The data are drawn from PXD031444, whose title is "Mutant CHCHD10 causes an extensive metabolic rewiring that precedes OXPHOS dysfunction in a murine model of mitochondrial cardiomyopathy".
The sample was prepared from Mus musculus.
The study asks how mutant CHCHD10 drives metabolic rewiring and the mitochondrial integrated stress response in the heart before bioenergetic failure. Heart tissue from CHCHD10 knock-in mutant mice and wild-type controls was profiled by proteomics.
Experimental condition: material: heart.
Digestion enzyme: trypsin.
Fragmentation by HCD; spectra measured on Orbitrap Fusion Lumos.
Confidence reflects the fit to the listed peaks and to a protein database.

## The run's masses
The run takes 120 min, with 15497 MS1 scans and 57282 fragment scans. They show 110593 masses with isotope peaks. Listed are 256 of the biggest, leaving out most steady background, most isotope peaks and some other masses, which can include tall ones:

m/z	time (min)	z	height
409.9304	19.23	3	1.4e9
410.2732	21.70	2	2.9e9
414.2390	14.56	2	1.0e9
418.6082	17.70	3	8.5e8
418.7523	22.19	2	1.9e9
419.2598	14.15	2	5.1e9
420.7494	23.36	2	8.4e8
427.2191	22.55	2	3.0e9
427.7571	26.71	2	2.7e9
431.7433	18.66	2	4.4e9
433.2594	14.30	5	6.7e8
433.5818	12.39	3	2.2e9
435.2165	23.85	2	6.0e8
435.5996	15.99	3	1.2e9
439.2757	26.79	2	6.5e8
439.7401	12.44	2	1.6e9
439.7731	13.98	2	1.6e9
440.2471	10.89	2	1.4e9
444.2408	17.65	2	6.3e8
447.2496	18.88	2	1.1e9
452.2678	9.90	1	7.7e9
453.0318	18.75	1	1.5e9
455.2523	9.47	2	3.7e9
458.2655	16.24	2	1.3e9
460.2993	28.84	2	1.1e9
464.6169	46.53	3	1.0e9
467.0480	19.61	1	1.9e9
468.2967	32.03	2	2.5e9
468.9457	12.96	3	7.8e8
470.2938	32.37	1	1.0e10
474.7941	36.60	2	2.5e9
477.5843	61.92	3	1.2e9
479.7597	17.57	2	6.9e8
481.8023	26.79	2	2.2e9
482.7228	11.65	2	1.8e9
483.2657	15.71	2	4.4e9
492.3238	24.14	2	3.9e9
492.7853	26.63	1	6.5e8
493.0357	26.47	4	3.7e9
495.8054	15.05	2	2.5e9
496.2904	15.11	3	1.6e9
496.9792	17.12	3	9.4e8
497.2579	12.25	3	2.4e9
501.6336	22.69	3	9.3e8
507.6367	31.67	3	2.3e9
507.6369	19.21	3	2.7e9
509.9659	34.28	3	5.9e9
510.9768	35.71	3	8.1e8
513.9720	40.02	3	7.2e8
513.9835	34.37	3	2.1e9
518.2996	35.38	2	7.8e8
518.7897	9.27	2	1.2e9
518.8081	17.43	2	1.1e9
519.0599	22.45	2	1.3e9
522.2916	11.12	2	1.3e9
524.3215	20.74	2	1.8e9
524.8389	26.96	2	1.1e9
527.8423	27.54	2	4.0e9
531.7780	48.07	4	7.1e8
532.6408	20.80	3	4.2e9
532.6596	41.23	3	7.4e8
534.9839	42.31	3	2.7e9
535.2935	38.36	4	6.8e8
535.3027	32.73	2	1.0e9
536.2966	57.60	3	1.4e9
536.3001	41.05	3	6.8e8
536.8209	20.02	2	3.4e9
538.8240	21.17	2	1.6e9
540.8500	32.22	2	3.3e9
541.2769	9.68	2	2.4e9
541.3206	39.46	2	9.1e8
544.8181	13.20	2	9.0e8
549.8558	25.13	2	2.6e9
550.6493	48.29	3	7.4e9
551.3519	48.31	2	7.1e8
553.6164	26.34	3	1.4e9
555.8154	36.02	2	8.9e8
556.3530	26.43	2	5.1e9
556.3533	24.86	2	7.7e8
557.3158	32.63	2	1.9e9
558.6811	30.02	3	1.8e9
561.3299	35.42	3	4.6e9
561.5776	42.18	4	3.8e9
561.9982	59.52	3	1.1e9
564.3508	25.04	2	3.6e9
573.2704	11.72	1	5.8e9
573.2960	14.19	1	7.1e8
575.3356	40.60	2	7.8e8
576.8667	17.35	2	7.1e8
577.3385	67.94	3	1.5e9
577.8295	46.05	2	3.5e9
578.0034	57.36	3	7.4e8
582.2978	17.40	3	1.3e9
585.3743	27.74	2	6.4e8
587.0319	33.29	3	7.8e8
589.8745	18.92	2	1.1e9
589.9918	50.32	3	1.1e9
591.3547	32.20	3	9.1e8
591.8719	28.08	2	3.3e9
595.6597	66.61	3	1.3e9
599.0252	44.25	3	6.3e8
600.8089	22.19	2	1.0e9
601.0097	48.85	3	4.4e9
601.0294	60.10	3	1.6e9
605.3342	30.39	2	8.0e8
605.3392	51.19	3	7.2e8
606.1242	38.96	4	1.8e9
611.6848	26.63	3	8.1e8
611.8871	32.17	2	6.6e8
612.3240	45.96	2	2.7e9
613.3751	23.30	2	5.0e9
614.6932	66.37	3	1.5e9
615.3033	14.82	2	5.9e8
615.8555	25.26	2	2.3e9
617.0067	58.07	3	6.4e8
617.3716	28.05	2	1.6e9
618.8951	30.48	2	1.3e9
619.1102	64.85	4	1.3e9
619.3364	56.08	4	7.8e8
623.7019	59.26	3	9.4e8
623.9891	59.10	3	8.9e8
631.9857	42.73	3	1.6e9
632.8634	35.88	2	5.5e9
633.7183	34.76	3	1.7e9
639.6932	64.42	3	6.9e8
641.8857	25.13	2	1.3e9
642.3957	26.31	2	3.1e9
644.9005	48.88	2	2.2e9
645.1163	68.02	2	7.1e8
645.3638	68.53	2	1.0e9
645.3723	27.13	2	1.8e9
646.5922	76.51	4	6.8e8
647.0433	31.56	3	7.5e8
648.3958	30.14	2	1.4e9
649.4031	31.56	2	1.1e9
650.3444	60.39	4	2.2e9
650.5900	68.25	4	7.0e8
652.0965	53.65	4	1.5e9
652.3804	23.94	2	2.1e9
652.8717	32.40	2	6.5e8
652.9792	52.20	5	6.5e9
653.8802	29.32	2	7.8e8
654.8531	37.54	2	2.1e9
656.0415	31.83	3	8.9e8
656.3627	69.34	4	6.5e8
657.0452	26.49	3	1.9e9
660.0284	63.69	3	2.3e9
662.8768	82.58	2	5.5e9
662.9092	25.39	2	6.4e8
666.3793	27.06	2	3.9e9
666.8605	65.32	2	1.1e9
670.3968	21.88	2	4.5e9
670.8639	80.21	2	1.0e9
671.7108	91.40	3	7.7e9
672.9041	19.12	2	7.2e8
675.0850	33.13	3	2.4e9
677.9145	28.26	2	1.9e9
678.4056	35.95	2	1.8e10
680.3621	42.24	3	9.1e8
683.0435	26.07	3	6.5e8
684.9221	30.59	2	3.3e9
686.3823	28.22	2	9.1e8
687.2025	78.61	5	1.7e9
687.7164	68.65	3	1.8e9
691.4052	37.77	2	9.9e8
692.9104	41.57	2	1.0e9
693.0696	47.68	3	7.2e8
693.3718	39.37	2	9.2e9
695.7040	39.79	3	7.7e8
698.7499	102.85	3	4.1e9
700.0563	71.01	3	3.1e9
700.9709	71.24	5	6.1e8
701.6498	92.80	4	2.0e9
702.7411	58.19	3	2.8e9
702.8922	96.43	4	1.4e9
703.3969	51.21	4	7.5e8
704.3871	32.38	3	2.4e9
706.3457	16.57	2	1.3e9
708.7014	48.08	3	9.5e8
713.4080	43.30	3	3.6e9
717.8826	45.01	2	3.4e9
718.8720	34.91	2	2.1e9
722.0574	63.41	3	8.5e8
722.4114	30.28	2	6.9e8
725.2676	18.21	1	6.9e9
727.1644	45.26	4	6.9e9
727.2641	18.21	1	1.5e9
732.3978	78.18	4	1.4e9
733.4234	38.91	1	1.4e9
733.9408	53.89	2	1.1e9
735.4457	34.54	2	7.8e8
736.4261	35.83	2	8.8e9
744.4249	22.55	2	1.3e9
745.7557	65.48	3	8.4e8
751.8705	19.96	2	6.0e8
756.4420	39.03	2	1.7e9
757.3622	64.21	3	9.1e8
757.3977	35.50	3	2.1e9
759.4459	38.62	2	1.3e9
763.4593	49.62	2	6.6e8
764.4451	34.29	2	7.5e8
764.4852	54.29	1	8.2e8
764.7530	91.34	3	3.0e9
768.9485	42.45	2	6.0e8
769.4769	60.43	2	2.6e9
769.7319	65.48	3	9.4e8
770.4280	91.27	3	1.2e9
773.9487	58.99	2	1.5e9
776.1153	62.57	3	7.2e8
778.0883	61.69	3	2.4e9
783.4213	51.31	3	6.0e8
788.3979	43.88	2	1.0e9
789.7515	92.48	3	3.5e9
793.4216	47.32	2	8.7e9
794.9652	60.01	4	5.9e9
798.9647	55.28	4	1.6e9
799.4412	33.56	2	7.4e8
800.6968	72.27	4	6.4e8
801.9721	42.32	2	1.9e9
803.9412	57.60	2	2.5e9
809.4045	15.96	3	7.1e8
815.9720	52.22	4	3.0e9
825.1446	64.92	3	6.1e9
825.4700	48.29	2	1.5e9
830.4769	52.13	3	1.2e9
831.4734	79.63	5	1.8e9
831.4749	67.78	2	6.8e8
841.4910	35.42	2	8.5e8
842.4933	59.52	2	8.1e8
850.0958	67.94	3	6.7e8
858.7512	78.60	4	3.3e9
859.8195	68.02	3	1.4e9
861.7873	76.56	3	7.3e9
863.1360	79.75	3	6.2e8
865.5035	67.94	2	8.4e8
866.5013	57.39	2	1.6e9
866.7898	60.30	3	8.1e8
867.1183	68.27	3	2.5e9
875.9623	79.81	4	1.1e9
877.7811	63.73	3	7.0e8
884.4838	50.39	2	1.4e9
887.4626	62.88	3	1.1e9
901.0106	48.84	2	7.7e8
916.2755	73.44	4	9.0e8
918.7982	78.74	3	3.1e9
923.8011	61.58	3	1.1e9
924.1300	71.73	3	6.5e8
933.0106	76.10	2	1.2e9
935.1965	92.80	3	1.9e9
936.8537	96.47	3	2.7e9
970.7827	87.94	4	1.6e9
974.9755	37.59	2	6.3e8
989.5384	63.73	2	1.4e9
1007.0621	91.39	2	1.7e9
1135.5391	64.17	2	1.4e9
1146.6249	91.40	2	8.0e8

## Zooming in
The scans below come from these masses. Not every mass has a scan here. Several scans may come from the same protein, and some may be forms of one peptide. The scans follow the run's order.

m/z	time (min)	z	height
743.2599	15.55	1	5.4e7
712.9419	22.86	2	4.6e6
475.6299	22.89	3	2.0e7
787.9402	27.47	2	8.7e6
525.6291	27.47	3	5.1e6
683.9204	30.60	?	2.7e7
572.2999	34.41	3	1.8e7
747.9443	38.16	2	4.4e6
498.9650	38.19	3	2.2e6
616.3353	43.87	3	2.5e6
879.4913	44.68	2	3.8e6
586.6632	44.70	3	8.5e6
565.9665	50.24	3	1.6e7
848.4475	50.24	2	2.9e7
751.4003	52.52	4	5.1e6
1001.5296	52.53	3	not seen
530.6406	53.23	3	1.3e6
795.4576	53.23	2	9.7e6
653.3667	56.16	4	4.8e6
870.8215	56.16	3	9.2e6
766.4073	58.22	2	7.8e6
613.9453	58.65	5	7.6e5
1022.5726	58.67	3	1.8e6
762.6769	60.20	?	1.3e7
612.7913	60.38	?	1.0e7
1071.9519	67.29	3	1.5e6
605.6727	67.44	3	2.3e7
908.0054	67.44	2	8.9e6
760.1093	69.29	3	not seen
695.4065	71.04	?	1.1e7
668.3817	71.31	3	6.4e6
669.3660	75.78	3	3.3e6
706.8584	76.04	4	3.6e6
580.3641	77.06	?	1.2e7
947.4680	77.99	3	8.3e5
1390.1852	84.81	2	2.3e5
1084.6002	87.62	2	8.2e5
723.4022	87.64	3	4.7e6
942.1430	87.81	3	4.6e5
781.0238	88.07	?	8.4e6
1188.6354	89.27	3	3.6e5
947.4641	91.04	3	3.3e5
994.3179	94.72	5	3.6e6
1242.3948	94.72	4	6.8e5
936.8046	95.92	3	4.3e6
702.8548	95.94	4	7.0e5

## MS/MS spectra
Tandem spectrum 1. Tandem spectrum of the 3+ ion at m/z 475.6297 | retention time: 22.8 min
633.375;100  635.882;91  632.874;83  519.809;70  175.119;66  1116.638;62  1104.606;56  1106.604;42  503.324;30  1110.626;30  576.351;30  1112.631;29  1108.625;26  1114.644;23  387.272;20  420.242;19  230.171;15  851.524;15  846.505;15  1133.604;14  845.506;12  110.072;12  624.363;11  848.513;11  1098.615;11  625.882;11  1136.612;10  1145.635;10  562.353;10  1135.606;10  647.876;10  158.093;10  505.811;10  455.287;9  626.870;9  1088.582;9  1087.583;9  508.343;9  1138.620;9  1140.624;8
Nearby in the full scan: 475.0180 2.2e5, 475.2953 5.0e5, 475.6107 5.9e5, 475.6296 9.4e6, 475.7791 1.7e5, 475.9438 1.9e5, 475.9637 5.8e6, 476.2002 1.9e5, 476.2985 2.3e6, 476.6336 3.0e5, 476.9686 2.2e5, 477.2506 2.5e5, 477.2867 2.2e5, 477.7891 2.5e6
Proposed peptide: (+304.21)-DK(+304.21)GEIVR (85%) or (+304.21)-DK(+304.21)GEVIR (10%)
From: Titin (Ttn, A2ASS6)
Fragment matches for the first candidate:
158.093,y1-NH3
175.119,y1
387.272,y3
420.242,b1
455.287,b3^2+
503.324,y6^2+
519.809,b4^2+
576.351,b5^2+
625.882,b6^2+

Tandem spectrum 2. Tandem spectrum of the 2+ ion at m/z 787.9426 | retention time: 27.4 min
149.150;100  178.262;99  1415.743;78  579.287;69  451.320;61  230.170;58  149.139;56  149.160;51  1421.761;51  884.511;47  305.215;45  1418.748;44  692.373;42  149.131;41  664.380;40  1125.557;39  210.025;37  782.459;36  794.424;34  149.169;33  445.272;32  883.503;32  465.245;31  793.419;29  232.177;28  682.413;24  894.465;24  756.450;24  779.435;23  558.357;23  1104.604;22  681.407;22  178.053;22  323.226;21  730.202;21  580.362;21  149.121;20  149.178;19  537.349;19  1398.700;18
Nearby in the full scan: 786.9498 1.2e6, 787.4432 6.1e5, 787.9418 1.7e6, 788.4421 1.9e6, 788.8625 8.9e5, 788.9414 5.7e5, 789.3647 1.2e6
Proposed peptide: (+304.21)-C(+57.02)NITTTEK(+304.21) (99%)
From: Titin (Ttn, A2ASS6)
Fragment matches:
305.215,cleaved tag
451.320,y1
465.245,b1
579.287,b2
580.362,y2
664.380,a3
681.407,y3
692.373,b3
782.459,y4
793.419,b4
883.503,y5
894.465,b5

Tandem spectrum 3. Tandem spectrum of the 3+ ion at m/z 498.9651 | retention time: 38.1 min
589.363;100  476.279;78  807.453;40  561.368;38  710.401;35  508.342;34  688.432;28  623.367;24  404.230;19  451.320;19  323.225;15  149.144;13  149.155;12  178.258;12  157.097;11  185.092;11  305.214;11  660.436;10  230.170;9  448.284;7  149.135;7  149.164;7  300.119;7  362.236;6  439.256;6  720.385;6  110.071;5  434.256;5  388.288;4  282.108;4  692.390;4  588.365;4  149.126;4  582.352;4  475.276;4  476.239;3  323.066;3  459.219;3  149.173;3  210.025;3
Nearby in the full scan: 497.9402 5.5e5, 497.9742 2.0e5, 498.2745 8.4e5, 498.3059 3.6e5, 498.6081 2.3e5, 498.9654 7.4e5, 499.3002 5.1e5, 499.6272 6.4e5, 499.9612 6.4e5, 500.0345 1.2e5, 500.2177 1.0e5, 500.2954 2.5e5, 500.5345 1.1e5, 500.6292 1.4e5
Proposed peptide: (+304.21)-GNLVPSDGK(+304.21) (99%)
From: Titin (Ttn, A2ASS6)
Fragment matches:
157.097,int PS-CO
185.092,int PS
282.108,int PSD-H2O
300.119,int PSD
305.214,cleaved tag
362.236,b1
404.230,y5^2+
448.284,a2
451.320,y1
476.279,b2
508.342,y2
561.368,a3
589.363,b3
623.367,y3
660.436,a4
688.432,b4
692.390,y4-H2O
710.401,y4
807.453,y5

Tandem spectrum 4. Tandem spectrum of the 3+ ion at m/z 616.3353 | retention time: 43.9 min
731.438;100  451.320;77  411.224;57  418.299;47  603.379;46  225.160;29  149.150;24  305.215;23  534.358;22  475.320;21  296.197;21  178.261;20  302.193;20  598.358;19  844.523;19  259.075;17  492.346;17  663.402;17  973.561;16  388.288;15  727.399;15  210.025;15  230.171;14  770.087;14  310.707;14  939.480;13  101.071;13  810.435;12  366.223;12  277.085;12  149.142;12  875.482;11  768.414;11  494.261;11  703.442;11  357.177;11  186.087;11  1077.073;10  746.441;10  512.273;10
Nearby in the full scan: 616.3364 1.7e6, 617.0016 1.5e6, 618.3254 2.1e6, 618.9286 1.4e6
Proposed peptide: (+304.21)-IGQQIEM(+15.99)EM(+15.99)K(+304.21) (99%)
From: Titin (Ttn, A2ASS6)
Fragment matches:
101.071,Imm-Q
186.087,int GQ
259.075,int EM(+15.99)-H2O
277.085,int EM(+15.99)
305.215,cleaved tag
418.299,b1
451.320,y1
475.320,b2
534.358,y2-CH4SO
598.358,y2
603.379,b3
663.402,y3-CH4SO
703.442,a4
727.399,y3
731.438,b4
810.435,y4-CH4SO
844.523,b5
939.480,y5-CH4SO
973.561,b6

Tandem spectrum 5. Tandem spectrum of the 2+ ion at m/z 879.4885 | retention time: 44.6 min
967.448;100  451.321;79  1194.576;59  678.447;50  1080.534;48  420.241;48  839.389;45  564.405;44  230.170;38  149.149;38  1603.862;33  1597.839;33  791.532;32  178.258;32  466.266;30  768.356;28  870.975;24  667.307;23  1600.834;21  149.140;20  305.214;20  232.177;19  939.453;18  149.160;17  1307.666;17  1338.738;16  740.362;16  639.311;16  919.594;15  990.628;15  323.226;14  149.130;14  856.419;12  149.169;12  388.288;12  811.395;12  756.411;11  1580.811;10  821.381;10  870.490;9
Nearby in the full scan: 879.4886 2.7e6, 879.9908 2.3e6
Proposed peptide: (+304.21)-DSC(+57.02)TAQLNIK(+304.21) (99%)
From: Titin (Ttn, A2ASS6)
Fragment matches:
305.214,cleaved tag
420.241,b1
451.321,y1
564.405,y2
639.311,a3
667.307,b3
678.447,y3
740.362,a4
768.356,b4
791.532,y4
811.395,a5
821.381,b5-H2O
839.389,b5
870.490,precursor-H2O^2+
870.975,precursor-NH3^2+
919.594,y5
939.453,a6
967.448,b6
990.628,y6
1080.534,b7
1194.576,b8
1307.666,b9
1338.738,y9

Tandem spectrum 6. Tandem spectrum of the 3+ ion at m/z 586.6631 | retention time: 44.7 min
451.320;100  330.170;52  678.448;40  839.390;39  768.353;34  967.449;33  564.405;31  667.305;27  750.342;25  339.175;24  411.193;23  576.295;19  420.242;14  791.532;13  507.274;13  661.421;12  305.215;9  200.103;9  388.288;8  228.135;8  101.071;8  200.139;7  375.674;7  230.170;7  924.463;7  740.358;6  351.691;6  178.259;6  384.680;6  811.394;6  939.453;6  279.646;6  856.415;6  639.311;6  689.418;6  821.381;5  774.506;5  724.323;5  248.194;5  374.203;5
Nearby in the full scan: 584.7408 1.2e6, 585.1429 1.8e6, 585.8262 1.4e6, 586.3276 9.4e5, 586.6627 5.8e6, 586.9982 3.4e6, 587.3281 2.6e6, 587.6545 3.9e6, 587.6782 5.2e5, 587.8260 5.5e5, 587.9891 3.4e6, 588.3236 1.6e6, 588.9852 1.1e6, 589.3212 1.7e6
The same neutral mass as scan 5, in a different charge state and at about the same time. Shared peaks include scan 5's b3, b4, b5, b6, y1, y2, y3 and y4.
Proposed peptide: (+304.21)-DSC(+57.02)TAQLNIK(+304.21) (99%)
From: Titin (Ttn, A2ASS6)
Fragment matches:
101.071,Imm-Q
200.103,int AQ
200.139,int LN-CO
228.135,int LN
305.215,cleaved tag
420.242,b1
451.320,y1
507.274,b2
564.405,y2
639.311,a3
661.421,y3-NH3
667.305,b3
678.448,y3
740.358,a4
750.342,b4-H2O
768.353,b4
774.506,y4-NH3
791.532,y4
811.394,a5
821.381,b5-H2O
839.390,b5
939.453,a6
967.449,b6

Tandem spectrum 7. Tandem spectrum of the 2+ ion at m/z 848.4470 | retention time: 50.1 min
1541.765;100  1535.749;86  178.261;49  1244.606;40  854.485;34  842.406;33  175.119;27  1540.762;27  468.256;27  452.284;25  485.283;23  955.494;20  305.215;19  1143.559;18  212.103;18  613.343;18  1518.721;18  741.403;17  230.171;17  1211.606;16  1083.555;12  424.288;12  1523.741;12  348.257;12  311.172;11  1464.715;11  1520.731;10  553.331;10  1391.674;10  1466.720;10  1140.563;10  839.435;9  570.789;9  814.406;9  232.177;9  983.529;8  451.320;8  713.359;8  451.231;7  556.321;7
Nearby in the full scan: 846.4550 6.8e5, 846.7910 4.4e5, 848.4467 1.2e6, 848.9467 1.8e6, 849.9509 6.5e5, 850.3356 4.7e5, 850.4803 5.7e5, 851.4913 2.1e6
Proposed peptide: (+304.21)-FTC(+57.02)EIQGAPNVR (99%)
From: Titin (Ttn, A2ASS6)
Fragment matches:
175.119,y1
212.103,int PN
305.215,cleaved tag
311.172,int PNV
424.288,a1
452.284,b1
468.256,y4-NH3
485.283,y4
553.331,b2
556.321,y5
613.343,y6
713.359,b3
741.403,y7
814.406,a4
839.435,precursor-H2O^2+
842.406,b4
854.485,y8
955.494,b5
983.529,y9
1083.555,b6
1140.563,b7
1143.559,y10
1211.606,b8
1244.606,y11

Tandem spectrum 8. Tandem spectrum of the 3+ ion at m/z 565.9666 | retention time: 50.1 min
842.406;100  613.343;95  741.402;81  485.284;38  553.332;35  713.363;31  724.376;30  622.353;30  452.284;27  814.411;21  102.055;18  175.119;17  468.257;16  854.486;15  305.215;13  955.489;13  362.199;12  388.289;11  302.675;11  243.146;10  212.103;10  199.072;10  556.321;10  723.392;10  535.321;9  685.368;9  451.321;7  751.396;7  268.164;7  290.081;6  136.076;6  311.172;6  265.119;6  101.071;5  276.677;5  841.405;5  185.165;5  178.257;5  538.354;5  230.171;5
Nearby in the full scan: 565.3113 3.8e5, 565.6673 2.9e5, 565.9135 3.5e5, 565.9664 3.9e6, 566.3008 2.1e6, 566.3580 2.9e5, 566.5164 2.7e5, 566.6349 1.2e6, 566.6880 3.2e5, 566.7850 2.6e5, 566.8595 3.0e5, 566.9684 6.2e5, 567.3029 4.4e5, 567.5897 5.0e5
The same neutral mass as scan 7, in a different charge state and at about the same time. Recurring here: scan 7's b4, b5, y1, y4, y5, y6, y7 and y8.
Proposed peptide: (+304.21)-FTC(+57.02)EIQGAPNVR (99%)
From: Titin (Ttn, A2ASS6)
Fragment matches:
101.071,Imm-Q
102.055,Imm-E
175.119,y1
212.103,int PN
243.146,y4^2+
290.081,int C(+57.02)E
305.215,cleaved tag
311.172,int PNV
452.284,b1
468.257,y4-NH3
485.284,y4
535.321,b2-H2O
553.332,b2
556.321,y5
613.343,y6
685.368,a3
713.363,b3
724.376,y7-NH3
741.402,y7
814.411,a4
842.406,b4
854.486,y8
955.489,b5

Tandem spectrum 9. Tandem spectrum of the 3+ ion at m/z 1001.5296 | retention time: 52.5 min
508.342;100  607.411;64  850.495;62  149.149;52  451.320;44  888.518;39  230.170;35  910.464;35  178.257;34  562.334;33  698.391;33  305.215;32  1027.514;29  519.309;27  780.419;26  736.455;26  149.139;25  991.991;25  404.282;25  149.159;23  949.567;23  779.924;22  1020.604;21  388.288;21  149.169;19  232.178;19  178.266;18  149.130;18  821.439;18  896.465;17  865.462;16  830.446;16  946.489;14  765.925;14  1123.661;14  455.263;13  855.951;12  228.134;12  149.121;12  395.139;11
Proposed peptide: (+304.21)-VDK(+304.21)GDSGQYTC(+57.02)YAVNEVGK(+304.21) (99%)
From: Titin (Ttn, A2ASS6)
Fragment matches:
305.215,cleaved tag
395.139,int C(+57.02)YA
404.282,b1
451.320,y1
508.342,y2
519.309,b2
562.334,b5^2+
607.411,y3
698.391,b8^2+
736.455,y4
779.924,b9^2+
780.419,b9^2+ iso1
821.439,b10-H2O^2+
830.446,b10^2+
850.495,y5
910.464,b11^2+
949.567,y6
991.991,b12^2+
1020.604,y7
1027.514,b13^2+
1123.661,b5

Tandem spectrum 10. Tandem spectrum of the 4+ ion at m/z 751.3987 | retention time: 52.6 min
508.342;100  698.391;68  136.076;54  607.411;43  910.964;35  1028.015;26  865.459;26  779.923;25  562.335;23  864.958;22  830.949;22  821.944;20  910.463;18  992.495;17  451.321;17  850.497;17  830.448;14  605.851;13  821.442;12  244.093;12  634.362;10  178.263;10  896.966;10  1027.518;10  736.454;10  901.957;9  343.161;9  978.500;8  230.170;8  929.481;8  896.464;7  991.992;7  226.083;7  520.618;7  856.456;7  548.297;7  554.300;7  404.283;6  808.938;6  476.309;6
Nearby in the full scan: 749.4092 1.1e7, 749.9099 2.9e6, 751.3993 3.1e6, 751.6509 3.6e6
Same neutral mass as scan 9, at another charge and at about the same time. The peaks in common include that scan's b11^2+, b12^2+, b13^2+, y1, y2, y3, y4 and y5.
Proposed peptide: (+304.21)-VDK(+304.21)GDSGQYTC(+57.02)YAVNEVGK(+304.21) (99%)
From: Titin (Ttn, A2ASS6)
Fragment matches:
136.076,Imm-Y
226.083,int NE-H2O
244.093,int NE
343.161,int VNE
404.283,b1
451.321,y1
476.309,b3^2+
508.342,y2
562.335,b5^2+
605.851,b6^2+
607.411,y3
634.362,b7^2+
698.391,b8^2+
736.454,y4
779.923,b9^2+
821.442,b10-H2O^2+
821.944,b10-H2O^2+ iso1
830.448,b10^2+
830.949,b10^2+ iso1
850.497,y5
901.957,b11-NH3^2+
910.463,b11^2+
910.964,b11^2+ iso1
991.992,b12^2+
1027.518,b13^2+

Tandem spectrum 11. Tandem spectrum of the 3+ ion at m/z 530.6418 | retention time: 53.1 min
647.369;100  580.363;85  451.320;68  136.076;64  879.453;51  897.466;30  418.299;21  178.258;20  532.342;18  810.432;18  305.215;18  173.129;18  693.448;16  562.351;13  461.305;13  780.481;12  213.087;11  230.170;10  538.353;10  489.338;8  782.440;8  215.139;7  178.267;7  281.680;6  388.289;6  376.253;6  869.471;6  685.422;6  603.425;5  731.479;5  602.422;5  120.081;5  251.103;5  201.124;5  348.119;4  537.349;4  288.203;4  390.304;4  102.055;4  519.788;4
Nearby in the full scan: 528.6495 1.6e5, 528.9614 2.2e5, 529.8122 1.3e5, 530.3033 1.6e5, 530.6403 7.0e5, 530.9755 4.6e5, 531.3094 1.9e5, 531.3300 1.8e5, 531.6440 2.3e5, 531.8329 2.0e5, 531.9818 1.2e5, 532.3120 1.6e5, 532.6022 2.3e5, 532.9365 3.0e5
Proposed peptide: (+304.21)-LNDYSIEK(+304.21) (99%)
From: Titin (Ttn, A2ASS6)
Fragment matches:
102.055,Imm-E
136.076,Imm-Y
173.129,int SI-CO
201.124,int SI
251.103,int YS
281.680,y2-H2O^2+
305.215,cleaved tag
390.304,a1
418.299,b1
451.320,y1
532.342,b2
562.351,y2-H2O
580.363,y2
647.369,b3
693.448,y3
780.481,y4
782.440,a4
810.432,b4
869.471,a5
879.453,b5-H2O
897.466,b5

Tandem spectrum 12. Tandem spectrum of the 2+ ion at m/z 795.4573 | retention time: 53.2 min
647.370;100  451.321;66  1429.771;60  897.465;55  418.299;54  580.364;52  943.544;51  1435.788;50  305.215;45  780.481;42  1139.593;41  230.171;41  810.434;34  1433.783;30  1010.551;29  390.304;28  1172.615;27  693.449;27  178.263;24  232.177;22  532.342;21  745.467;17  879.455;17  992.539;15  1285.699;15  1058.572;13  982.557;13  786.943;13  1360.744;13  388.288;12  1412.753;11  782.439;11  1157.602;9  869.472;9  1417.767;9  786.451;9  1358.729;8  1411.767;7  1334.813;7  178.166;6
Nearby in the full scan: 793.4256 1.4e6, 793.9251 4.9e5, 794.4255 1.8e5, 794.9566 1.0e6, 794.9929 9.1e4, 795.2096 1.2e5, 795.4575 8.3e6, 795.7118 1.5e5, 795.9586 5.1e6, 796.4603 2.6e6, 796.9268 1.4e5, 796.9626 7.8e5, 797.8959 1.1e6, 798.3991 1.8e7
Same neutral mass as scan 11, in a different charge state and at about the same time. The peaks in common include that scan's b2, b3, b4, b5, y1, y2, y3 and y4.
Proposed peptide: (+304.21)-LNDYSIEK(+304.21) (99%)
From: Titin (Ttn, A2ASS6)
Fragment matches:
305.215,cleaved tag
390.304,a1
418.299,b1
451.321,y1
532.342,b2
580.364,y2
647.370,b3
693.449,y3
780.481,y4
782.439,a4
786.451,precursor-H2O^2+
786.943,precursor-NH3^2+
810.434,b4
869.472,a5
879.455,b5-H2O
897.465,b5
943.544,y5
982.557,a6
992.539,b6-H2O
1010.551,b6
1058.572,y6
1139.593,b7
1172.615,y7

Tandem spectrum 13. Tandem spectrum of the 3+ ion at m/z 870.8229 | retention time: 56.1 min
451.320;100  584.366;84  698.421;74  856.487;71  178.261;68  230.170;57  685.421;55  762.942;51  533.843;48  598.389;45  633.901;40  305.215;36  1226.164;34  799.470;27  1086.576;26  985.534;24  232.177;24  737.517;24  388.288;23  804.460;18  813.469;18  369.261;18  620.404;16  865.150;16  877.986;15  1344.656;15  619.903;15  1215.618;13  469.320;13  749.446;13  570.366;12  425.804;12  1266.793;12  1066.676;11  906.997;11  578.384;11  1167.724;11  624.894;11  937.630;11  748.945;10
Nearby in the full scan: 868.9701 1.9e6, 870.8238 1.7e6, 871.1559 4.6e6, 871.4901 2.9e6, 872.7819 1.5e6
Proposed peptide: (+304.21)-K(+304.21)LSETVEETEGNSFK(+304.21) (99%)
From: Titin (Ttn, A2ASS6)
Fragment matches:
305.215,cleaved tag
369.261,b1^2+
425.804,b2^2+
451.320,y1
469.320,b3^2+
533.843,b4^2+
584.366,b5^2+
598.389,y2
624.894,b6-H2O^2+
633.901,b6^2+
685.421,y3
698.421,b7^2+
737.517,b1
762.942,b8^2+
799.470,y4
804.460,b9-H2O^2+
813.469,b9^2+
856.487,y5
865.150,precursor-NH3^3+
877.986,b10^2+
937.630,b3
985.534,y6
1066.676,b4
1086.576,y7
1167.724,b5
1215.618,y8
1266.793,b6
1344.656,y9

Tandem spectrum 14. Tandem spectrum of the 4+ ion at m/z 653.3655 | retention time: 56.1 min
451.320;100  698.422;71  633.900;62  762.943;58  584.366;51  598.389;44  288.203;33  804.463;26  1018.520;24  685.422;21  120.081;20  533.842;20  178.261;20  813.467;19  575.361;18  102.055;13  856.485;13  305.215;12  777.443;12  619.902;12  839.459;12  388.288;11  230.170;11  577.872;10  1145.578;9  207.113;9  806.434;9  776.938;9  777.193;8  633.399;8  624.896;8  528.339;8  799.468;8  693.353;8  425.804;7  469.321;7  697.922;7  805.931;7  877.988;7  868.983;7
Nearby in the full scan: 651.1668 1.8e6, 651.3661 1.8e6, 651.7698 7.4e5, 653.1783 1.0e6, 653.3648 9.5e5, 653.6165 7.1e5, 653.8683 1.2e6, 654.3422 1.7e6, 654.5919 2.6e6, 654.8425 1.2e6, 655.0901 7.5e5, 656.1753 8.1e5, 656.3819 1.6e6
Same neutral mass as scan 13, in a different charge state and at about the same time. Shared peaks include scan 13's b8^2+, b9^2+, b10^2+, y1, y2, y3, y4 and y5.
Proposed peptide: (+304.21)-K(+304.21)LSETVEETEGNSFK(+304.21) (99%)
From: Titin (Ttn, A2ASS6)
Fragment matches:
102.055,Imm-E
120.081,Imm-F
305.215,cleaved tag
425.804,b2^2+
451.320,y1
469.321,b3^2+
533.842,b4^2+
575.361,b5-H2O^2+
584.366,b5^2+
598.389,y2
624.896,b6-H2O^2+
633.900,b6^2+
685.422,y3
698.422,b7^2+
762.943,b8^2+
799.468,y4
804.463,b9-H2O^2+
813.467,b9^2+
839.459,y5-NH3
856.485,y5
868.983,b10-H2O^2+
877.988,b10^2+

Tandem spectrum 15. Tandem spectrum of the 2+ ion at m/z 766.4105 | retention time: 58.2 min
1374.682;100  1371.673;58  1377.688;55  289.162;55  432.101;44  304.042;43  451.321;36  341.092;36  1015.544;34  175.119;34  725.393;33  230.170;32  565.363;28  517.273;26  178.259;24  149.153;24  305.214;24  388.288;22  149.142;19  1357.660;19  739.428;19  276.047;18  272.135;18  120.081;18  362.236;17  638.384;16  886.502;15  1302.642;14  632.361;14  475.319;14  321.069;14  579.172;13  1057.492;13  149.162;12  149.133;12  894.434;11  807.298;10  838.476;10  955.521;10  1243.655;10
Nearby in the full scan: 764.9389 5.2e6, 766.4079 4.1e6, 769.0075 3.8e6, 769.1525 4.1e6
Proposed peptide: (+304.21)-GLYTFEVENR (99%)
From: Titin (Ttn, A2ASS6)
Fragment matches:
120.081,Imm-F
175.119,y1
272.135,y2-NH3
289.162,y2
305.214,cleaved tag
362.236,b1
475.319,b2
517.273,y4
638.384,b3
739.428,b4
886.502,b5
894.434,y7
1015.544,b6
1057.492,y8
1243.655,b8

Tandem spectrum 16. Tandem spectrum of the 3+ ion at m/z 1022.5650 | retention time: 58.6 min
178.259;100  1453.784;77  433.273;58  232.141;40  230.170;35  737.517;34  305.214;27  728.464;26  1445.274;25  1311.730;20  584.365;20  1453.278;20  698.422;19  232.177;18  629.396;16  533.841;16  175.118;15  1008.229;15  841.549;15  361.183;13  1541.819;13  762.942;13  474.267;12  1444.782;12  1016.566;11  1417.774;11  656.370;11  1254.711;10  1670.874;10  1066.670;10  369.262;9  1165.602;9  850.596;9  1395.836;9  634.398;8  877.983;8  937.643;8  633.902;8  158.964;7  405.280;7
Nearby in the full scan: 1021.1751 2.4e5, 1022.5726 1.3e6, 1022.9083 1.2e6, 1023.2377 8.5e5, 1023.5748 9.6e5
Compared with scan 13, the neutral mass is about 455.23 Da heavier. Shared peaks include scan 13's b3, b4, b4^2+, b5^2+, b6^2+, b7^2+, b8^2+ and b10^2+. Moved by the same mass: scan 13's y4 to 1254.711 (y8 here), y5 to 1311.730 (y9 here), y7 to 1541.819 (y11 here), y8 to 1670.874 (y12 here).
Proposed peptide: (+304.21)-K(+304.21)LSETVEETEGNSFK(+304.21)LEGR (90%)
From: Titin (Ttn, A2ASS6)
Fragment matches:
175.118,y1
232.141,y2
305.214,cleaved tag
361.183,y3
369.262,b1^2+
474.267,y4
533.841,b4^2+
584.365,b5^2+
633.902,b6^2+
656.370,y9^2+
698.422,b7^2+
737.517,b1
762.942,b8^2+
850.596,b2
877.983,b10^2+
937.643,b3
1016.566,precursor-H2O^3+
1066.670,b4
1254.711,y8
1311.730,y9
1395.836,b7
1417.774,b17^2+
1541.819,y11
1670.874,y12

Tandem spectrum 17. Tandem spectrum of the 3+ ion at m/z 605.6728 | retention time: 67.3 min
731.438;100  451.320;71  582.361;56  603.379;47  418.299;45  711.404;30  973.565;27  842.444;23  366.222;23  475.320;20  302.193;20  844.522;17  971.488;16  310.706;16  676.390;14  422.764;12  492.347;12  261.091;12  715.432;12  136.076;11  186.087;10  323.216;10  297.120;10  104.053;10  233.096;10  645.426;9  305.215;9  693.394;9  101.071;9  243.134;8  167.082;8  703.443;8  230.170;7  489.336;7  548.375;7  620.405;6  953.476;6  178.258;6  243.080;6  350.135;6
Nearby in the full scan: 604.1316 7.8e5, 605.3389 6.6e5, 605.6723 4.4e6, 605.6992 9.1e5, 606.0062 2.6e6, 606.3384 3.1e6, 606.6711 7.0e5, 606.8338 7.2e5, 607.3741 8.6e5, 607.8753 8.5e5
Relative to scan 4, the neutral mass is about 31.99 Da lighter. Recurring here: scan 4's b1, b2, b3, b4, b5, b6 and y1.
Proposed peptide: (+304.21)-IGQQIEMEMK(+304.21) (99%)
From: Titin (Ttn, A2ASS6)
Fragment matches:
101.071,Imm-Q
104.053,Imm-M
186.087,int GQ
233.096,int EM-CO
243.080,int EM-H2O
243.134,int IE
261.091,int EM
305.215,cleaved tag
418.299,b1
451.320,y1
475.320,b2
582.361,y2
603.379,b3
693.394,y3-H2O
703.443,a4
711.404,y3
731.438,b4
842.444,y4
844.522,b5
953.476,y5-H2O
971.488,y5
973.565,b6

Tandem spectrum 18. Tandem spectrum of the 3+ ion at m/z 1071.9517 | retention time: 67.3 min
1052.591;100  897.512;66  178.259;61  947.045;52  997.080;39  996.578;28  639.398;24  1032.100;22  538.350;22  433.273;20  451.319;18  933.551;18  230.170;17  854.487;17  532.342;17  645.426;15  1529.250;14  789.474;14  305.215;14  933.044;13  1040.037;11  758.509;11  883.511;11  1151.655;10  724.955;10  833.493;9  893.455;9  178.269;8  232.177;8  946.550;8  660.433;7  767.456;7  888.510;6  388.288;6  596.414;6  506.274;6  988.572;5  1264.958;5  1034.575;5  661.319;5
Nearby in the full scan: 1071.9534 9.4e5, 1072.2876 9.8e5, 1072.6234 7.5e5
Proposed peptide: (+304.21)-QVLLK(+304.21)EEQ(+0.98)SEVVAVPTSQTSK(+304.21) (98%)
From: Titin (Ttn, A2ASS6)
Fragment matches:
305.215,cleaved tag
433.273,b1
451.319,y1
532.342,b2
538.350,y2
639.398,y3
645.426,b3
660.433,b6^2+
724.955,b7^2+
758.509,b4
767.456,y4
789.474,b8^2+
854.487,y5
888.510,b10-H2O^2+
897.512,b10^2+
947.045,b11^2+
996.578,b12^2+
997.080,b12^2+ iso1
1032.100,b13^2+
1034.575,y7-H2O
1052.591,y7
1151.655,y8

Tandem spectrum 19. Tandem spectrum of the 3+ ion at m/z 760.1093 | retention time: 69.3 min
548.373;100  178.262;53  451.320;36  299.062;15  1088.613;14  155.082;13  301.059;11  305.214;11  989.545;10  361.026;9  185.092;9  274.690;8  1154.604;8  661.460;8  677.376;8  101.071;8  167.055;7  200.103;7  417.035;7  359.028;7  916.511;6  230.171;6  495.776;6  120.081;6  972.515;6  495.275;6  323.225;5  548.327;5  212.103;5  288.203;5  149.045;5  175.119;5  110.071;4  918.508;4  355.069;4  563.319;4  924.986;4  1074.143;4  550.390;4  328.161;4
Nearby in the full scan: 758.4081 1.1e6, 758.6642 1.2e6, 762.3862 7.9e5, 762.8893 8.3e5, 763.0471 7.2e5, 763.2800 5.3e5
Proposed peptide: GPPPTLNLQAVQAQTTLPK(+304.21) (90%)
From: Titin (Ttn, A2ASS6)
Fragment matches:
101.071,Imm-Q
155.082,b2
200.103,int QA
274.690,y2^2+
305.214,cleaved tag
328.161,int QAQ
451.320,y1
548.373,y2
563.319,b6
661.460,y3
918.508,b9
972.515,b10-NH3
989.545,b10
1088.613,b11

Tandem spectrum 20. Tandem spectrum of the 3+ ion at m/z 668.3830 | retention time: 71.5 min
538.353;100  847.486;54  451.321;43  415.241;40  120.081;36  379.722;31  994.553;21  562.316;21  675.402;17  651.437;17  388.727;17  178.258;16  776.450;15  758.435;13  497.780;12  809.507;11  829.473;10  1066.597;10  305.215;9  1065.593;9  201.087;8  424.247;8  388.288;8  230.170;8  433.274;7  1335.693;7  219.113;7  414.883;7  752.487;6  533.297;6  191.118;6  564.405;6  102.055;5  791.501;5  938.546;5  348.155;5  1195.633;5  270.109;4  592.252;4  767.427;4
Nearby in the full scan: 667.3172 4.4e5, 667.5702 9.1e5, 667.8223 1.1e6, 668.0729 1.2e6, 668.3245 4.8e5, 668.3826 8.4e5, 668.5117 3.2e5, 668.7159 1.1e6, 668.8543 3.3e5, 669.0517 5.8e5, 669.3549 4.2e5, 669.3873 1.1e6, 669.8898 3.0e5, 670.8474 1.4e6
Proposed peptide: (+304.21)-QEITAFAEGTISK(+304.21) (99%)
From: Titin (Ttn, A2ASS6)
Fragment matches:
102.055,Imm-E
120.081,Imm-F
191.118,int AF-CO
201.087,int AE
219.113,int AF
305.215,cleaved tag
348.155,int FAE
433.274,b1
451.321,y1
538.353,y2
562.316,b2
651.437,y3
675.402,b3
752.487,y4
758.435,b4-H2O
776.450,b4
791.501,y5-H2O
809.507,y5
829.473,b5-H2O
847.486,b5
938.546,y6
994.553,b6
1065.593,b7
1066.597,b7 iso1

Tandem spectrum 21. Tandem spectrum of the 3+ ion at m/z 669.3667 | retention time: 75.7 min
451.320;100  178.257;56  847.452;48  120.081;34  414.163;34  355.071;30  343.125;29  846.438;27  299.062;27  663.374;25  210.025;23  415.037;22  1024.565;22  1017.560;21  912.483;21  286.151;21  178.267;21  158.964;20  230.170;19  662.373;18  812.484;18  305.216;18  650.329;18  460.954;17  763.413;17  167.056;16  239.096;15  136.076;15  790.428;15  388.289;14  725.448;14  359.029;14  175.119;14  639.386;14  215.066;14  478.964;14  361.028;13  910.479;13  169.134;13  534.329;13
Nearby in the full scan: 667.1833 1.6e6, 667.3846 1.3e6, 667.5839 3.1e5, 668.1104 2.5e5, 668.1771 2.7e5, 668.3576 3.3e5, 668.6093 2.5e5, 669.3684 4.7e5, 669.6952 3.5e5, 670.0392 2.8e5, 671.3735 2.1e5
Proposed peptide: (+304.21)-DIEQTVGLPVTLTC(+57.02)R (60%)
From: Titin (Ttn, A2ASS6), if the peptide is right
Fragment matches:
175.119,y1
305.216,cleaved tag
650.329,y5
662.373,b3
790.428,b4

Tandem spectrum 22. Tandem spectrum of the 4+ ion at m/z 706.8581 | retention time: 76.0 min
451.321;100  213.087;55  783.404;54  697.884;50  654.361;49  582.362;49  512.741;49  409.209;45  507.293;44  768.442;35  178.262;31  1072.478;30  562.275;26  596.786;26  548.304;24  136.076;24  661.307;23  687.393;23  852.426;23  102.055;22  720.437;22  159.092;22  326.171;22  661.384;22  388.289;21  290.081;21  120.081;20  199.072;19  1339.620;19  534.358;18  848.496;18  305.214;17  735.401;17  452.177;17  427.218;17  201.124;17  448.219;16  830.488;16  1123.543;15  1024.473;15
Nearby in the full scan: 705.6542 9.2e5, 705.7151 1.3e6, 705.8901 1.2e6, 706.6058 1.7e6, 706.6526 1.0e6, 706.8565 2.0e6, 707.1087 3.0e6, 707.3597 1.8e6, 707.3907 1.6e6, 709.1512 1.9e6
Proposed peptide: (+304.21)-AMFEC(+57.02)EVSEP(+15.99)DITVQWMK(+304.21) (50%) or (+304.21)-AMFEC(+57.02)EVSEPDITVQWM(+15.99)K(+304.21) (30%) or (+304.21)-AMFEC(+57.02)EVSEPDITVQW(+15.99)MK(+304.21) (5%)
From: Titin (Ttn, A2ASS6)
Fragment matches for the first candidate:
102.055,Imm-E
120.081,Imm-F
159.092,Imm-W
305.214,cleaved tag
451.321,y1
507.293,b2
582.362,y2
654.361,b3
768.442,y3
783.404,b4
1072.478,b6

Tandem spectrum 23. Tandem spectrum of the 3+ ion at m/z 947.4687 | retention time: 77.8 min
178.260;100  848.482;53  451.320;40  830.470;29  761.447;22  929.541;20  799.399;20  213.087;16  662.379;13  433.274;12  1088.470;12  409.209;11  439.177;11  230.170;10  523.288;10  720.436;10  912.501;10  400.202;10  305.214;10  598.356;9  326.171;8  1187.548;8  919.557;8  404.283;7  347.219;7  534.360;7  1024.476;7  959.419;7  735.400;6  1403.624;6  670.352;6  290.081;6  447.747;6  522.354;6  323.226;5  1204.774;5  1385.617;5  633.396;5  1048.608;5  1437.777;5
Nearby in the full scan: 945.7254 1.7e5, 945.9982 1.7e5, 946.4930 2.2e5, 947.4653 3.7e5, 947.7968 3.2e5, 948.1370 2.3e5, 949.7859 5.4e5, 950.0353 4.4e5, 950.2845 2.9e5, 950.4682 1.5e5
Proposed peptide: (+304.21)-AM(+15.99)FEC(+57.02)EVSEPDITVQWM(+15.99)K(+304.21) (99%)
From: Titin (Ttn, A2ASS6)
Fragment matches:
305.214,cleaved tag
326.171,int PDI
451.320,y1
523.288,b2
534.360,y2-CH4SO
598.356,y2
670.352,b3
720.436,y3-CH4SO
735.400,b4-CH4SO
799.399,b4
912.501,y4
959.419,b5
1024.476,b6-CH4SO
1048.608,y6-CH4SO
1088.470,b6
1187.548,b7
1385.617,b9-H2O
1403.624,b9
1437.777,y9

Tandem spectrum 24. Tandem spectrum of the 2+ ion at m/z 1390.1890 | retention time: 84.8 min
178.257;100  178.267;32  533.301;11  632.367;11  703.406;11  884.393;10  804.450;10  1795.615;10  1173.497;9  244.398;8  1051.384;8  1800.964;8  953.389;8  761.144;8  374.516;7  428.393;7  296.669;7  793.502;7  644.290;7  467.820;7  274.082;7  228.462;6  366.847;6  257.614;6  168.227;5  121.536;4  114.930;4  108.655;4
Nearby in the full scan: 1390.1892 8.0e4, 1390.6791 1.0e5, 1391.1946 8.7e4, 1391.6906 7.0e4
Proposed peptide: (+304.21)-NNVATLVFTQVDSSDSGEYIC(+57.02)R (90%)
From: Titin (Ttn, A2ASS6)
Fragment matches:
533.301,b2
632.367,b3
703.406,b4
804.450,b5
884.393,y7

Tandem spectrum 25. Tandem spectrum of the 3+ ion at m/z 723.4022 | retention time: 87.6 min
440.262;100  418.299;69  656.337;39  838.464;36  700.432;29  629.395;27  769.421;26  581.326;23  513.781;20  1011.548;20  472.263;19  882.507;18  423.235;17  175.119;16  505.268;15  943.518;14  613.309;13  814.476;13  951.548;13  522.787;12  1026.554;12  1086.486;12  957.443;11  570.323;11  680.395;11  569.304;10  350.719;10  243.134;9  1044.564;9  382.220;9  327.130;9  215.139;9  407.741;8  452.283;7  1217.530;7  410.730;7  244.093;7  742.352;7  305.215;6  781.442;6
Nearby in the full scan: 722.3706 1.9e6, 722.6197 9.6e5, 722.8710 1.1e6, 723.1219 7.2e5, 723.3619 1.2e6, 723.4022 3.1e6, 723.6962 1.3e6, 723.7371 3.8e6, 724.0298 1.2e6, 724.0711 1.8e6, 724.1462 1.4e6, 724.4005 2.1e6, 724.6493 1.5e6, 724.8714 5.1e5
Proposed peptide: (+304.21)-LPNANETLELLSEPPAR (99%)
From: Titin (Ttn, A2ASS6)
Fragment matches:
175.119,y1
215.139,int TL
243.134,int LE
244.093,int NE
305.215,cleaved tag
418.299,b1
423.235,y4-NH3
440.262,y4
569.304,y5
629.395,b3
656.337,y6
700.432,b4
769.421,y7
814.476,b5
882.507,y8
943.518,b6
1011.548,y9
1026.554,b7-H2O
1044.564,b7

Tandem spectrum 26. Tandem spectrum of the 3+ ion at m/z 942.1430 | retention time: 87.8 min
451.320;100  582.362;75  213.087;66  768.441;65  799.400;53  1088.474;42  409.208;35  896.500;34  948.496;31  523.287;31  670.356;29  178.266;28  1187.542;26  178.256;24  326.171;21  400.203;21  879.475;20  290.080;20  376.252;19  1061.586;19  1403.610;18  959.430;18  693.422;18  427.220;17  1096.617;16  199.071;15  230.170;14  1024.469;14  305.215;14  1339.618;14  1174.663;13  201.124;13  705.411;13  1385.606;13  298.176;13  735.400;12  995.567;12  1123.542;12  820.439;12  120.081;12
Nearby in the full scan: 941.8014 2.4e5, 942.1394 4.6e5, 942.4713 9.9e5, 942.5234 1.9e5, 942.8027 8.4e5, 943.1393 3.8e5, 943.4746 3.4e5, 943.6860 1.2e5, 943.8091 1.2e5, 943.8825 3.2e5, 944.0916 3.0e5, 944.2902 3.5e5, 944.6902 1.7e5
Compared with scan 23, this peptide measures about 15.98 Da lighter. Recurring here: scan 23's b2, b3, b4, b5, b6, b7, b9 and y1.
Proposed peptide: (+304.21)-AM(+15.99)FEC(+57.02)EVSEPDITVQWMK(+304.21) (90%)
From: Titin (Ttn, A2ASS6)
Fragment matches:
120.081,Imm-F
201.124,int TV
213.087,int PD
290.080,int EC(+57.02)
305.215,cleaved tag
326.171,int PDI
376.252,b1
427.220,int PDIT
451.320,y1
523.287,b2
582.362,y2
670.356,b3
735.400,b4-CH4SO
768.441,y3
799.400,b4
879.475,y4-NH3
896.500,y4
959.430,b5
995.567,y5
1024.469,b6-CH4SO
1088.474,b6
1096.617,y6
1123.542,b7-CH4SO
1187.542,b7
1339.618,b9-CH4SO
1385.606,b9-H2O
1403.610,b9

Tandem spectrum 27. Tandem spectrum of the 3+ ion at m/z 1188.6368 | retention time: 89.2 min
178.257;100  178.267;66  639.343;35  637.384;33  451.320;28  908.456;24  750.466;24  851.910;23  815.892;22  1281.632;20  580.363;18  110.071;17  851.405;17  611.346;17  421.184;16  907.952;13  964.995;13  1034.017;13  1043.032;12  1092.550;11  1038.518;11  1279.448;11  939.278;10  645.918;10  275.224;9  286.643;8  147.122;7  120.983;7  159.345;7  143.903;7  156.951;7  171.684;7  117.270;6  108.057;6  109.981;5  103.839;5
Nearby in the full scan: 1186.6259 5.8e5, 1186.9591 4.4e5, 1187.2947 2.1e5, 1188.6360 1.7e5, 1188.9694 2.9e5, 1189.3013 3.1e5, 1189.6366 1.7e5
Proposed peptide: (+304.21)-GNYPQSSTAAPDHALLSSVAAETLQLGEK(+304.21) (90%)
From: Titin (Ttn, A2ASS6)
Fragment matches:
110.071,Imm-H
421.184,int APDH
451.320,y1
580.363,y2
611.346,y8^2+
637.384,y3
639.343,b3
750.466,y4
815.892,b13^2+
851.405,b14^2+
851.910,b14^2+ iso1
907.952,b15^2+
908.456,b15^2+ iso1
1038.518,b7
1092.550,b19-NH3^2+
1281.632,b10

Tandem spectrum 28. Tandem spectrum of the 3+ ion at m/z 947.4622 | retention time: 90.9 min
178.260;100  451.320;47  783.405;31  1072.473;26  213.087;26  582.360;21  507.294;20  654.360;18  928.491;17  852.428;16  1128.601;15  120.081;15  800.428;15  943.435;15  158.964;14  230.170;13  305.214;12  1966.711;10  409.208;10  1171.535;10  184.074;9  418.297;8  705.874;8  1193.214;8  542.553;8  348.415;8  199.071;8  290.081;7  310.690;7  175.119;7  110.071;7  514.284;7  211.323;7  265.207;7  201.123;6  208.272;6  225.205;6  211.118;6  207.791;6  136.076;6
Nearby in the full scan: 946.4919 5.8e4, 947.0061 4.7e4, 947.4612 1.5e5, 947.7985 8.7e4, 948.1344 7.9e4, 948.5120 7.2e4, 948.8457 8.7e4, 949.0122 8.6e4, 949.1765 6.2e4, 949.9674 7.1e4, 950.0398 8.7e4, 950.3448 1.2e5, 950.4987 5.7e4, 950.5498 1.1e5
Proposed peptide: (+304.21)-AMFEC(+57.02)EVSEPDITVQW(+31.99)MK(+304.21) (90%)
From: Titin (Ttn, A2ASS6)
Fragment matches:
120.081,Imm-F
201.123,int TV
213.087,int PD
290.081,int EC(+57.02)
305.214,cleaved tag
451.320,y1
507.294,b2
514.284,y5^2+
582.360,y2
654.360,b3
783.405,b4
800.428,y3
928.491,y4
943.435,b5
1072.473,b6
1128.601,y6
1171.535,b7

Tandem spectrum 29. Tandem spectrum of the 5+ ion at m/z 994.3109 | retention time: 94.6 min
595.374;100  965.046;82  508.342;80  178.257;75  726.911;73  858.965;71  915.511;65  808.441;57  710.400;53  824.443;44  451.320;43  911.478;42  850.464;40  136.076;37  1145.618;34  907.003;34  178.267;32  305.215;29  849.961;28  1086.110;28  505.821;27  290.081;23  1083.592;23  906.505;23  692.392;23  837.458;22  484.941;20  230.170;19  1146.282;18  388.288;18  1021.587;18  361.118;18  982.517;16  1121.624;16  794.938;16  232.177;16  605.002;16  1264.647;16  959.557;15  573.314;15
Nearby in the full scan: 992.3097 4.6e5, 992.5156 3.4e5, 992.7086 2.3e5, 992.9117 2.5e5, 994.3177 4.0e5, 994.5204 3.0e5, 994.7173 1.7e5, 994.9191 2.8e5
Proposed peptide: (+304.21)-C(+57.02)LK(+304.21)EQNAYTLVIEAVK(+304.21)TEDEGEYVC(+57.02)EASNDSGK(+304.21) as its M+1 isotope (90%)
From: Titin (Ttn, A2ASS6)
Fragment matches:
136.076,Imm-Y
290.081,int C(+57.02)E
305.215,cleaved tag
361.118,int C(+57.02)EA
451.320,y1
505.821,b3^2+
508.342,y2
595.374,y3
692.392,y4-H2O
710.400,y4
726.911,b7^2+
808.441,b8^2+
824.443,y5
849.961,b9-H2O^2+
850.464,b9-H2O^2+ iso1
858.965,b9^2+
906.505,b10-H2O^2+
907.003,b10-NH3^2+
911.478,y6
915.511,b10^2+
965.046,b11^2+
982.517,y7
1021.587,b12^2+
1086.110,b13^2+
1121.624,b14^2+

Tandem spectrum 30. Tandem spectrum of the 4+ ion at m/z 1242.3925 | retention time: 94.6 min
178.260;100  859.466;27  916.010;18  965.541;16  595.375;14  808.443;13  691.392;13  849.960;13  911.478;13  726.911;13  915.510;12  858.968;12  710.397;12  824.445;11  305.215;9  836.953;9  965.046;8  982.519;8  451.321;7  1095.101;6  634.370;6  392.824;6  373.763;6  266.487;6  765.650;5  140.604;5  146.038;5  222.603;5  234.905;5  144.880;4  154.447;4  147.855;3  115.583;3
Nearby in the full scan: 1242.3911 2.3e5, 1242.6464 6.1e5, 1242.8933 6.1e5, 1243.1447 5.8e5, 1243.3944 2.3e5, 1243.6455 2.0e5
Proposed peptide: (+304.21)-C(+57.02)LK(+304.21)EQNAYTLVIEAVK(+304.21)TEDEGEYVC(+57.02)EASNDSGK(+304.21) (90%)
From: Titin (Ttn, A2ASS6)
Fragment matches:
305.215,cleaved tag
451.321,y1
595.375,y3
634.370,b5^2+
691.392,b6^2+
710.397,y4
726.911,b7^2+
808.443,b8^2+
824.445,y5
849.960,b9-H2O^2+
858.968,b9^2+
911.478,y6
915.510,b10^2+
916.010,b10^2+ iso1
965.046,b11^2+
965.541,b11^2+ iso1
982.519,y7

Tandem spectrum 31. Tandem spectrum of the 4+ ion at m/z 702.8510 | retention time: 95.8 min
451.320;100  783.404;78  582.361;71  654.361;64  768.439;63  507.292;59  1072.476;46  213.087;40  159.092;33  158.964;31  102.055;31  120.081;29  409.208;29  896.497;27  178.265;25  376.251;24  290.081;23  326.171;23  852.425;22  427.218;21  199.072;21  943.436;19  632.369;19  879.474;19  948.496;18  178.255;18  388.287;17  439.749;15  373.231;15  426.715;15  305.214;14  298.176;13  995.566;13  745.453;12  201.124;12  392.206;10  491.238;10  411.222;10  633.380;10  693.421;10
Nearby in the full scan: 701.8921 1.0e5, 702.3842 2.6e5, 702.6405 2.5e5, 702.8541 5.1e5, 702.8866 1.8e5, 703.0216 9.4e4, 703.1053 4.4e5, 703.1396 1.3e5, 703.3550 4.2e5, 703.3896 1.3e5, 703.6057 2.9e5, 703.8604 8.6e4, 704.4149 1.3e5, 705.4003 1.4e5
Against scan 26, this peptide measures about 16.03 Da lighter. Shared peaks include scan 26's b1, y1, y2, y3, y4 and y5.
Proposed peptide: (+304.21)-AMFEC(+57.02)EVSEPDITVQWMK(+304.21) (90%)
From: Titin (Ttn, A2ASS6)
Fragment matches:
102.055,Imm-E
120.081,Imm-F
159.092,Imm-W
201.124,int TV
213.087,int PD
290.081,int EC(+57.02)
305.214,cleaved tag
326.171,int PDI
376.251,b1
427.218,int PDIT
451.320,y1
507.292,b2
582.361,y2
654.361,b3
768.439,y3
783.404,b4
879.474,y4-NH3
896.497,y4
943.436,b5
995.566,y5
1072.476,b6

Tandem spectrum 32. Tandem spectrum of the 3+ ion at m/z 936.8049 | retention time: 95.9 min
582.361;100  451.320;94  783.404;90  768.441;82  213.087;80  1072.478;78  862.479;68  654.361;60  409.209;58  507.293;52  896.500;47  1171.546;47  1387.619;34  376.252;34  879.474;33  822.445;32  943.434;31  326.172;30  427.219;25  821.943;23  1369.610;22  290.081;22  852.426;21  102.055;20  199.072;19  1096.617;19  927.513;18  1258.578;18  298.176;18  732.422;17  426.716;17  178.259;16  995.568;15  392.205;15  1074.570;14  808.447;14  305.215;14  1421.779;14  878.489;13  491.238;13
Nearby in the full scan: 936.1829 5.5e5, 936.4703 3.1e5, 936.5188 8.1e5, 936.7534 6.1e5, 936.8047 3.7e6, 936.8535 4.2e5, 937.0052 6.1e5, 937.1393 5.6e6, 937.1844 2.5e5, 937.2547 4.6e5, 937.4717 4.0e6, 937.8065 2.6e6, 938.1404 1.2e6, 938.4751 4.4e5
Same neutral mass as scan 31, at another charge and at about the same time. Shared peaks include scan 31's b4, b5, b6, y1, y2, y3, y4 and y5.
Proposed peptide: (+304.21)-AMFEC(+57.02)EVSEPDITVQWMK(+304.21) (99%)
From: Titin (Ttn, A2ASS6)
Fragment matches:
102.055,Imm-E
213.087,int PD
290.081,int EC(+57.02)
305.215,cleaved tag
326.172,int PDI
376.252,b1
427.219,int PDIT
451.320,y1
507.293,b2
582.361,y2
654.361,b3
768.441,y3
783.404,b4
878.489,y4-H2O
879.474,y4-NH3
896.500,y4
943.434,b5
995.568,y5
1072.478,b6
1096.617,y6
1171.546,b7
1258.578,b8
1369.610,b9-H2O
1387.619,b9
1421.779,y9

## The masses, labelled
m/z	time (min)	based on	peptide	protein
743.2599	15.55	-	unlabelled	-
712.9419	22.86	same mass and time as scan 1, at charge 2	(+304.21)-DK(+304.21)GEIVR	Ttn
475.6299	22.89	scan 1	(+304.21)-DK(+304.21)GEIVR	Ttn
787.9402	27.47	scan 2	(+304.21)-C(+57.02)NITTTEK(+304.21)	Ttn
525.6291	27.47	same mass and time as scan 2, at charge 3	(+304.21)-C(+57.02)NITTTEK(+304.21)	Ttn
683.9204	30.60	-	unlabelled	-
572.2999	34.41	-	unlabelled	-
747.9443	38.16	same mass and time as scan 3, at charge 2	(+304.21)-GNLVPSDGK(+304.21)	Ttn
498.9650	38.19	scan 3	(+304.21)-GNLVPSDGK(+304.21)	Ttn
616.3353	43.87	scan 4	(+304.21)-IGQQIEM(+15.99)EM(+15.99)K(+304.21)	Ttn
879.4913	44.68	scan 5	(+304.21)-DSC(+57.02)TAQLNIK(+304.21)	Ttn
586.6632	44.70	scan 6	(+304.21)-DSC(+57.02)TAQLNIK(+304.21)	Ttn
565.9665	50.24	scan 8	(+304.21)-FTC(+57.02)EIQGAPNVR	Ttn
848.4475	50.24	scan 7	(+304.21)-FTC(+57.02)EIQGAPNVR	Ttn
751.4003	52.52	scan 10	(+304.21)-VDK(+304.21)GDSGQYTC(+57.02)YAVNEVGK(+304.21)	Ttn
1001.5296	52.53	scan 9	(+304.21)-VDK(+304.21)GDSGQYTC(+57.02)YAVNEVGK(+304.21)	Ttn
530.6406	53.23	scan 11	(+304.21)-LNDYSIEK(+304.21)	Ttn
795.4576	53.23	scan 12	(+304.21)-LNDYSIEK(+304.21)	Ttn
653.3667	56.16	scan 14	(+304.21)-K(+304.21)LSETVEETEGNSFK(+304.21)	Ttn
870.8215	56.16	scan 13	(+304.21)-K(+304.21)LSETVEETEGNSFK(+304.21)	Ttn
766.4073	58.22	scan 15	(+304.21)-GLYTFEVENR	Ttn
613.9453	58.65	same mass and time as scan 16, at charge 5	(+304.21)-K(+304.21)LSETVEETEGNSFK(+304.21)LEGR	Ttn
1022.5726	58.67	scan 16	(+304.21)-K(+304.21)LSETVEETEGNSFK(+304.21)LEGR	Ttn
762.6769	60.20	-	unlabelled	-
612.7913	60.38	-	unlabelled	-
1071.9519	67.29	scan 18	(+304.21)-QVLLK(+304.21)EEQ(+0.98)SEVVAVPTSQTSK(+304.21)	Ttn
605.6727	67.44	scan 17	(+304.21)-IGQQIEMEMK(+304.21)	Ttn
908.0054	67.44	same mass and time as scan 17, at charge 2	(+304.21)-IGQQIEMEMK(+304.21)	Ttn
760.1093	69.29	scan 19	GPPPTLNLQAVQAQTTLPK(+304.21)	Ttn
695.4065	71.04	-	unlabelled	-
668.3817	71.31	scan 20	(+304.21)-QEITAFAEGTISK(+304.21)	Ttn
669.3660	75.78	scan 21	(+304.21)-DIEQTVGLPVTLTC(+57.02)R (uncertain)	Ttn, if the peptide is right
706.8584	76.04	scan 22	(+304.21)-AMFEC(+57.02)EVSEP(+15.99)DITVQWMK(+304.21) (site uncertain)	Ttn
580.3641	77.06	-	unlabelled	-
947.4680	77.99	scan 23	(+304.21)-AM(+15.99)FEC(+57.02)EVSEPDITVQWM(+15.99)K(+304.21)	Ttn
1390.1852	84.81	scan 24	(+304.21)-NNVATLVFTQVDSSDSGEYIC(+57.02)R	Ttn
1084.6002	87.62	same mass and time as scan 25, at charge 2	(+304.21)-LPNANETLELLSEPPAR	Ttn
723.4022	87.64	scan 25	(+304.21)-LPNANETLELLSEPPAR	Ttn
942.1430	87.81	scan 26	(+304.21)-AM(+15.99)FEC(+57.02)EVSEPDITVQWMK(+304.21)	Ttn
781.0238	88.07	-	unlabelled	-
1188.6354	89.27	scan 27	(+304.21)-GNYPQSSTAAPDHALLSSVAAETLQLGEK(+304.21)	Ttn
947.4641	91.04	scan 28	(+304.21)-AMFEC(+57.02)EVSEPDITVQW(+31.99)MK(+304.21)	Ttn
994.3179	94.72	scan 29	(+304.21)-C(+57.02)LK(+304.21)EQNAYTLVIEAVK(+304.21)TEDEGEYVC(+57.02)EASNDSGK(+304.21) as its M+1 isotope	Ttn
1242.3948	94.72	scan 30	(+304.21)-C(+57.02)LK(+304.21)EQNAYTLVIEAVK(+304.21)TEDEGEYVC(+57.02)EASNDSGK(+304.21)	Ttn
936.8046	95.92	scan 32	(+304.21)-AMFEC(+57.02)EVSEPDITVQWMK(+304.21)	Ttn
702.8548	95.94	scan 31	(+304.21)-AMFEC(+57.02)EVSEPDITVQWMK(+304.21)	Ttn

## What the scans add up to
- Scans 1, 2, 3, 4, 5, 6, 7, 8, 9, 10, 11, 12, 13, 14, 15, 16, 17, 18, 19, 20, 22, 23, 24, 25, 26, 27, 28, 29, 30, 31 and 32: 19 peptides of Titin (Ttn, A2ASS6). These scans cover residues 3081-3098, 3450-3459, 3480-3496, 3756-3768, 3829-3847, 3886-3914, 4002-4022, 4286-4294, 4297-4329, 4363-4374, 7601-7610, 8416-8422, 8762-8769, 8802-8809, 8901-8922, 9103-9131 and 9142-9160 of its 35213 residues. Scan 21 may belong here too.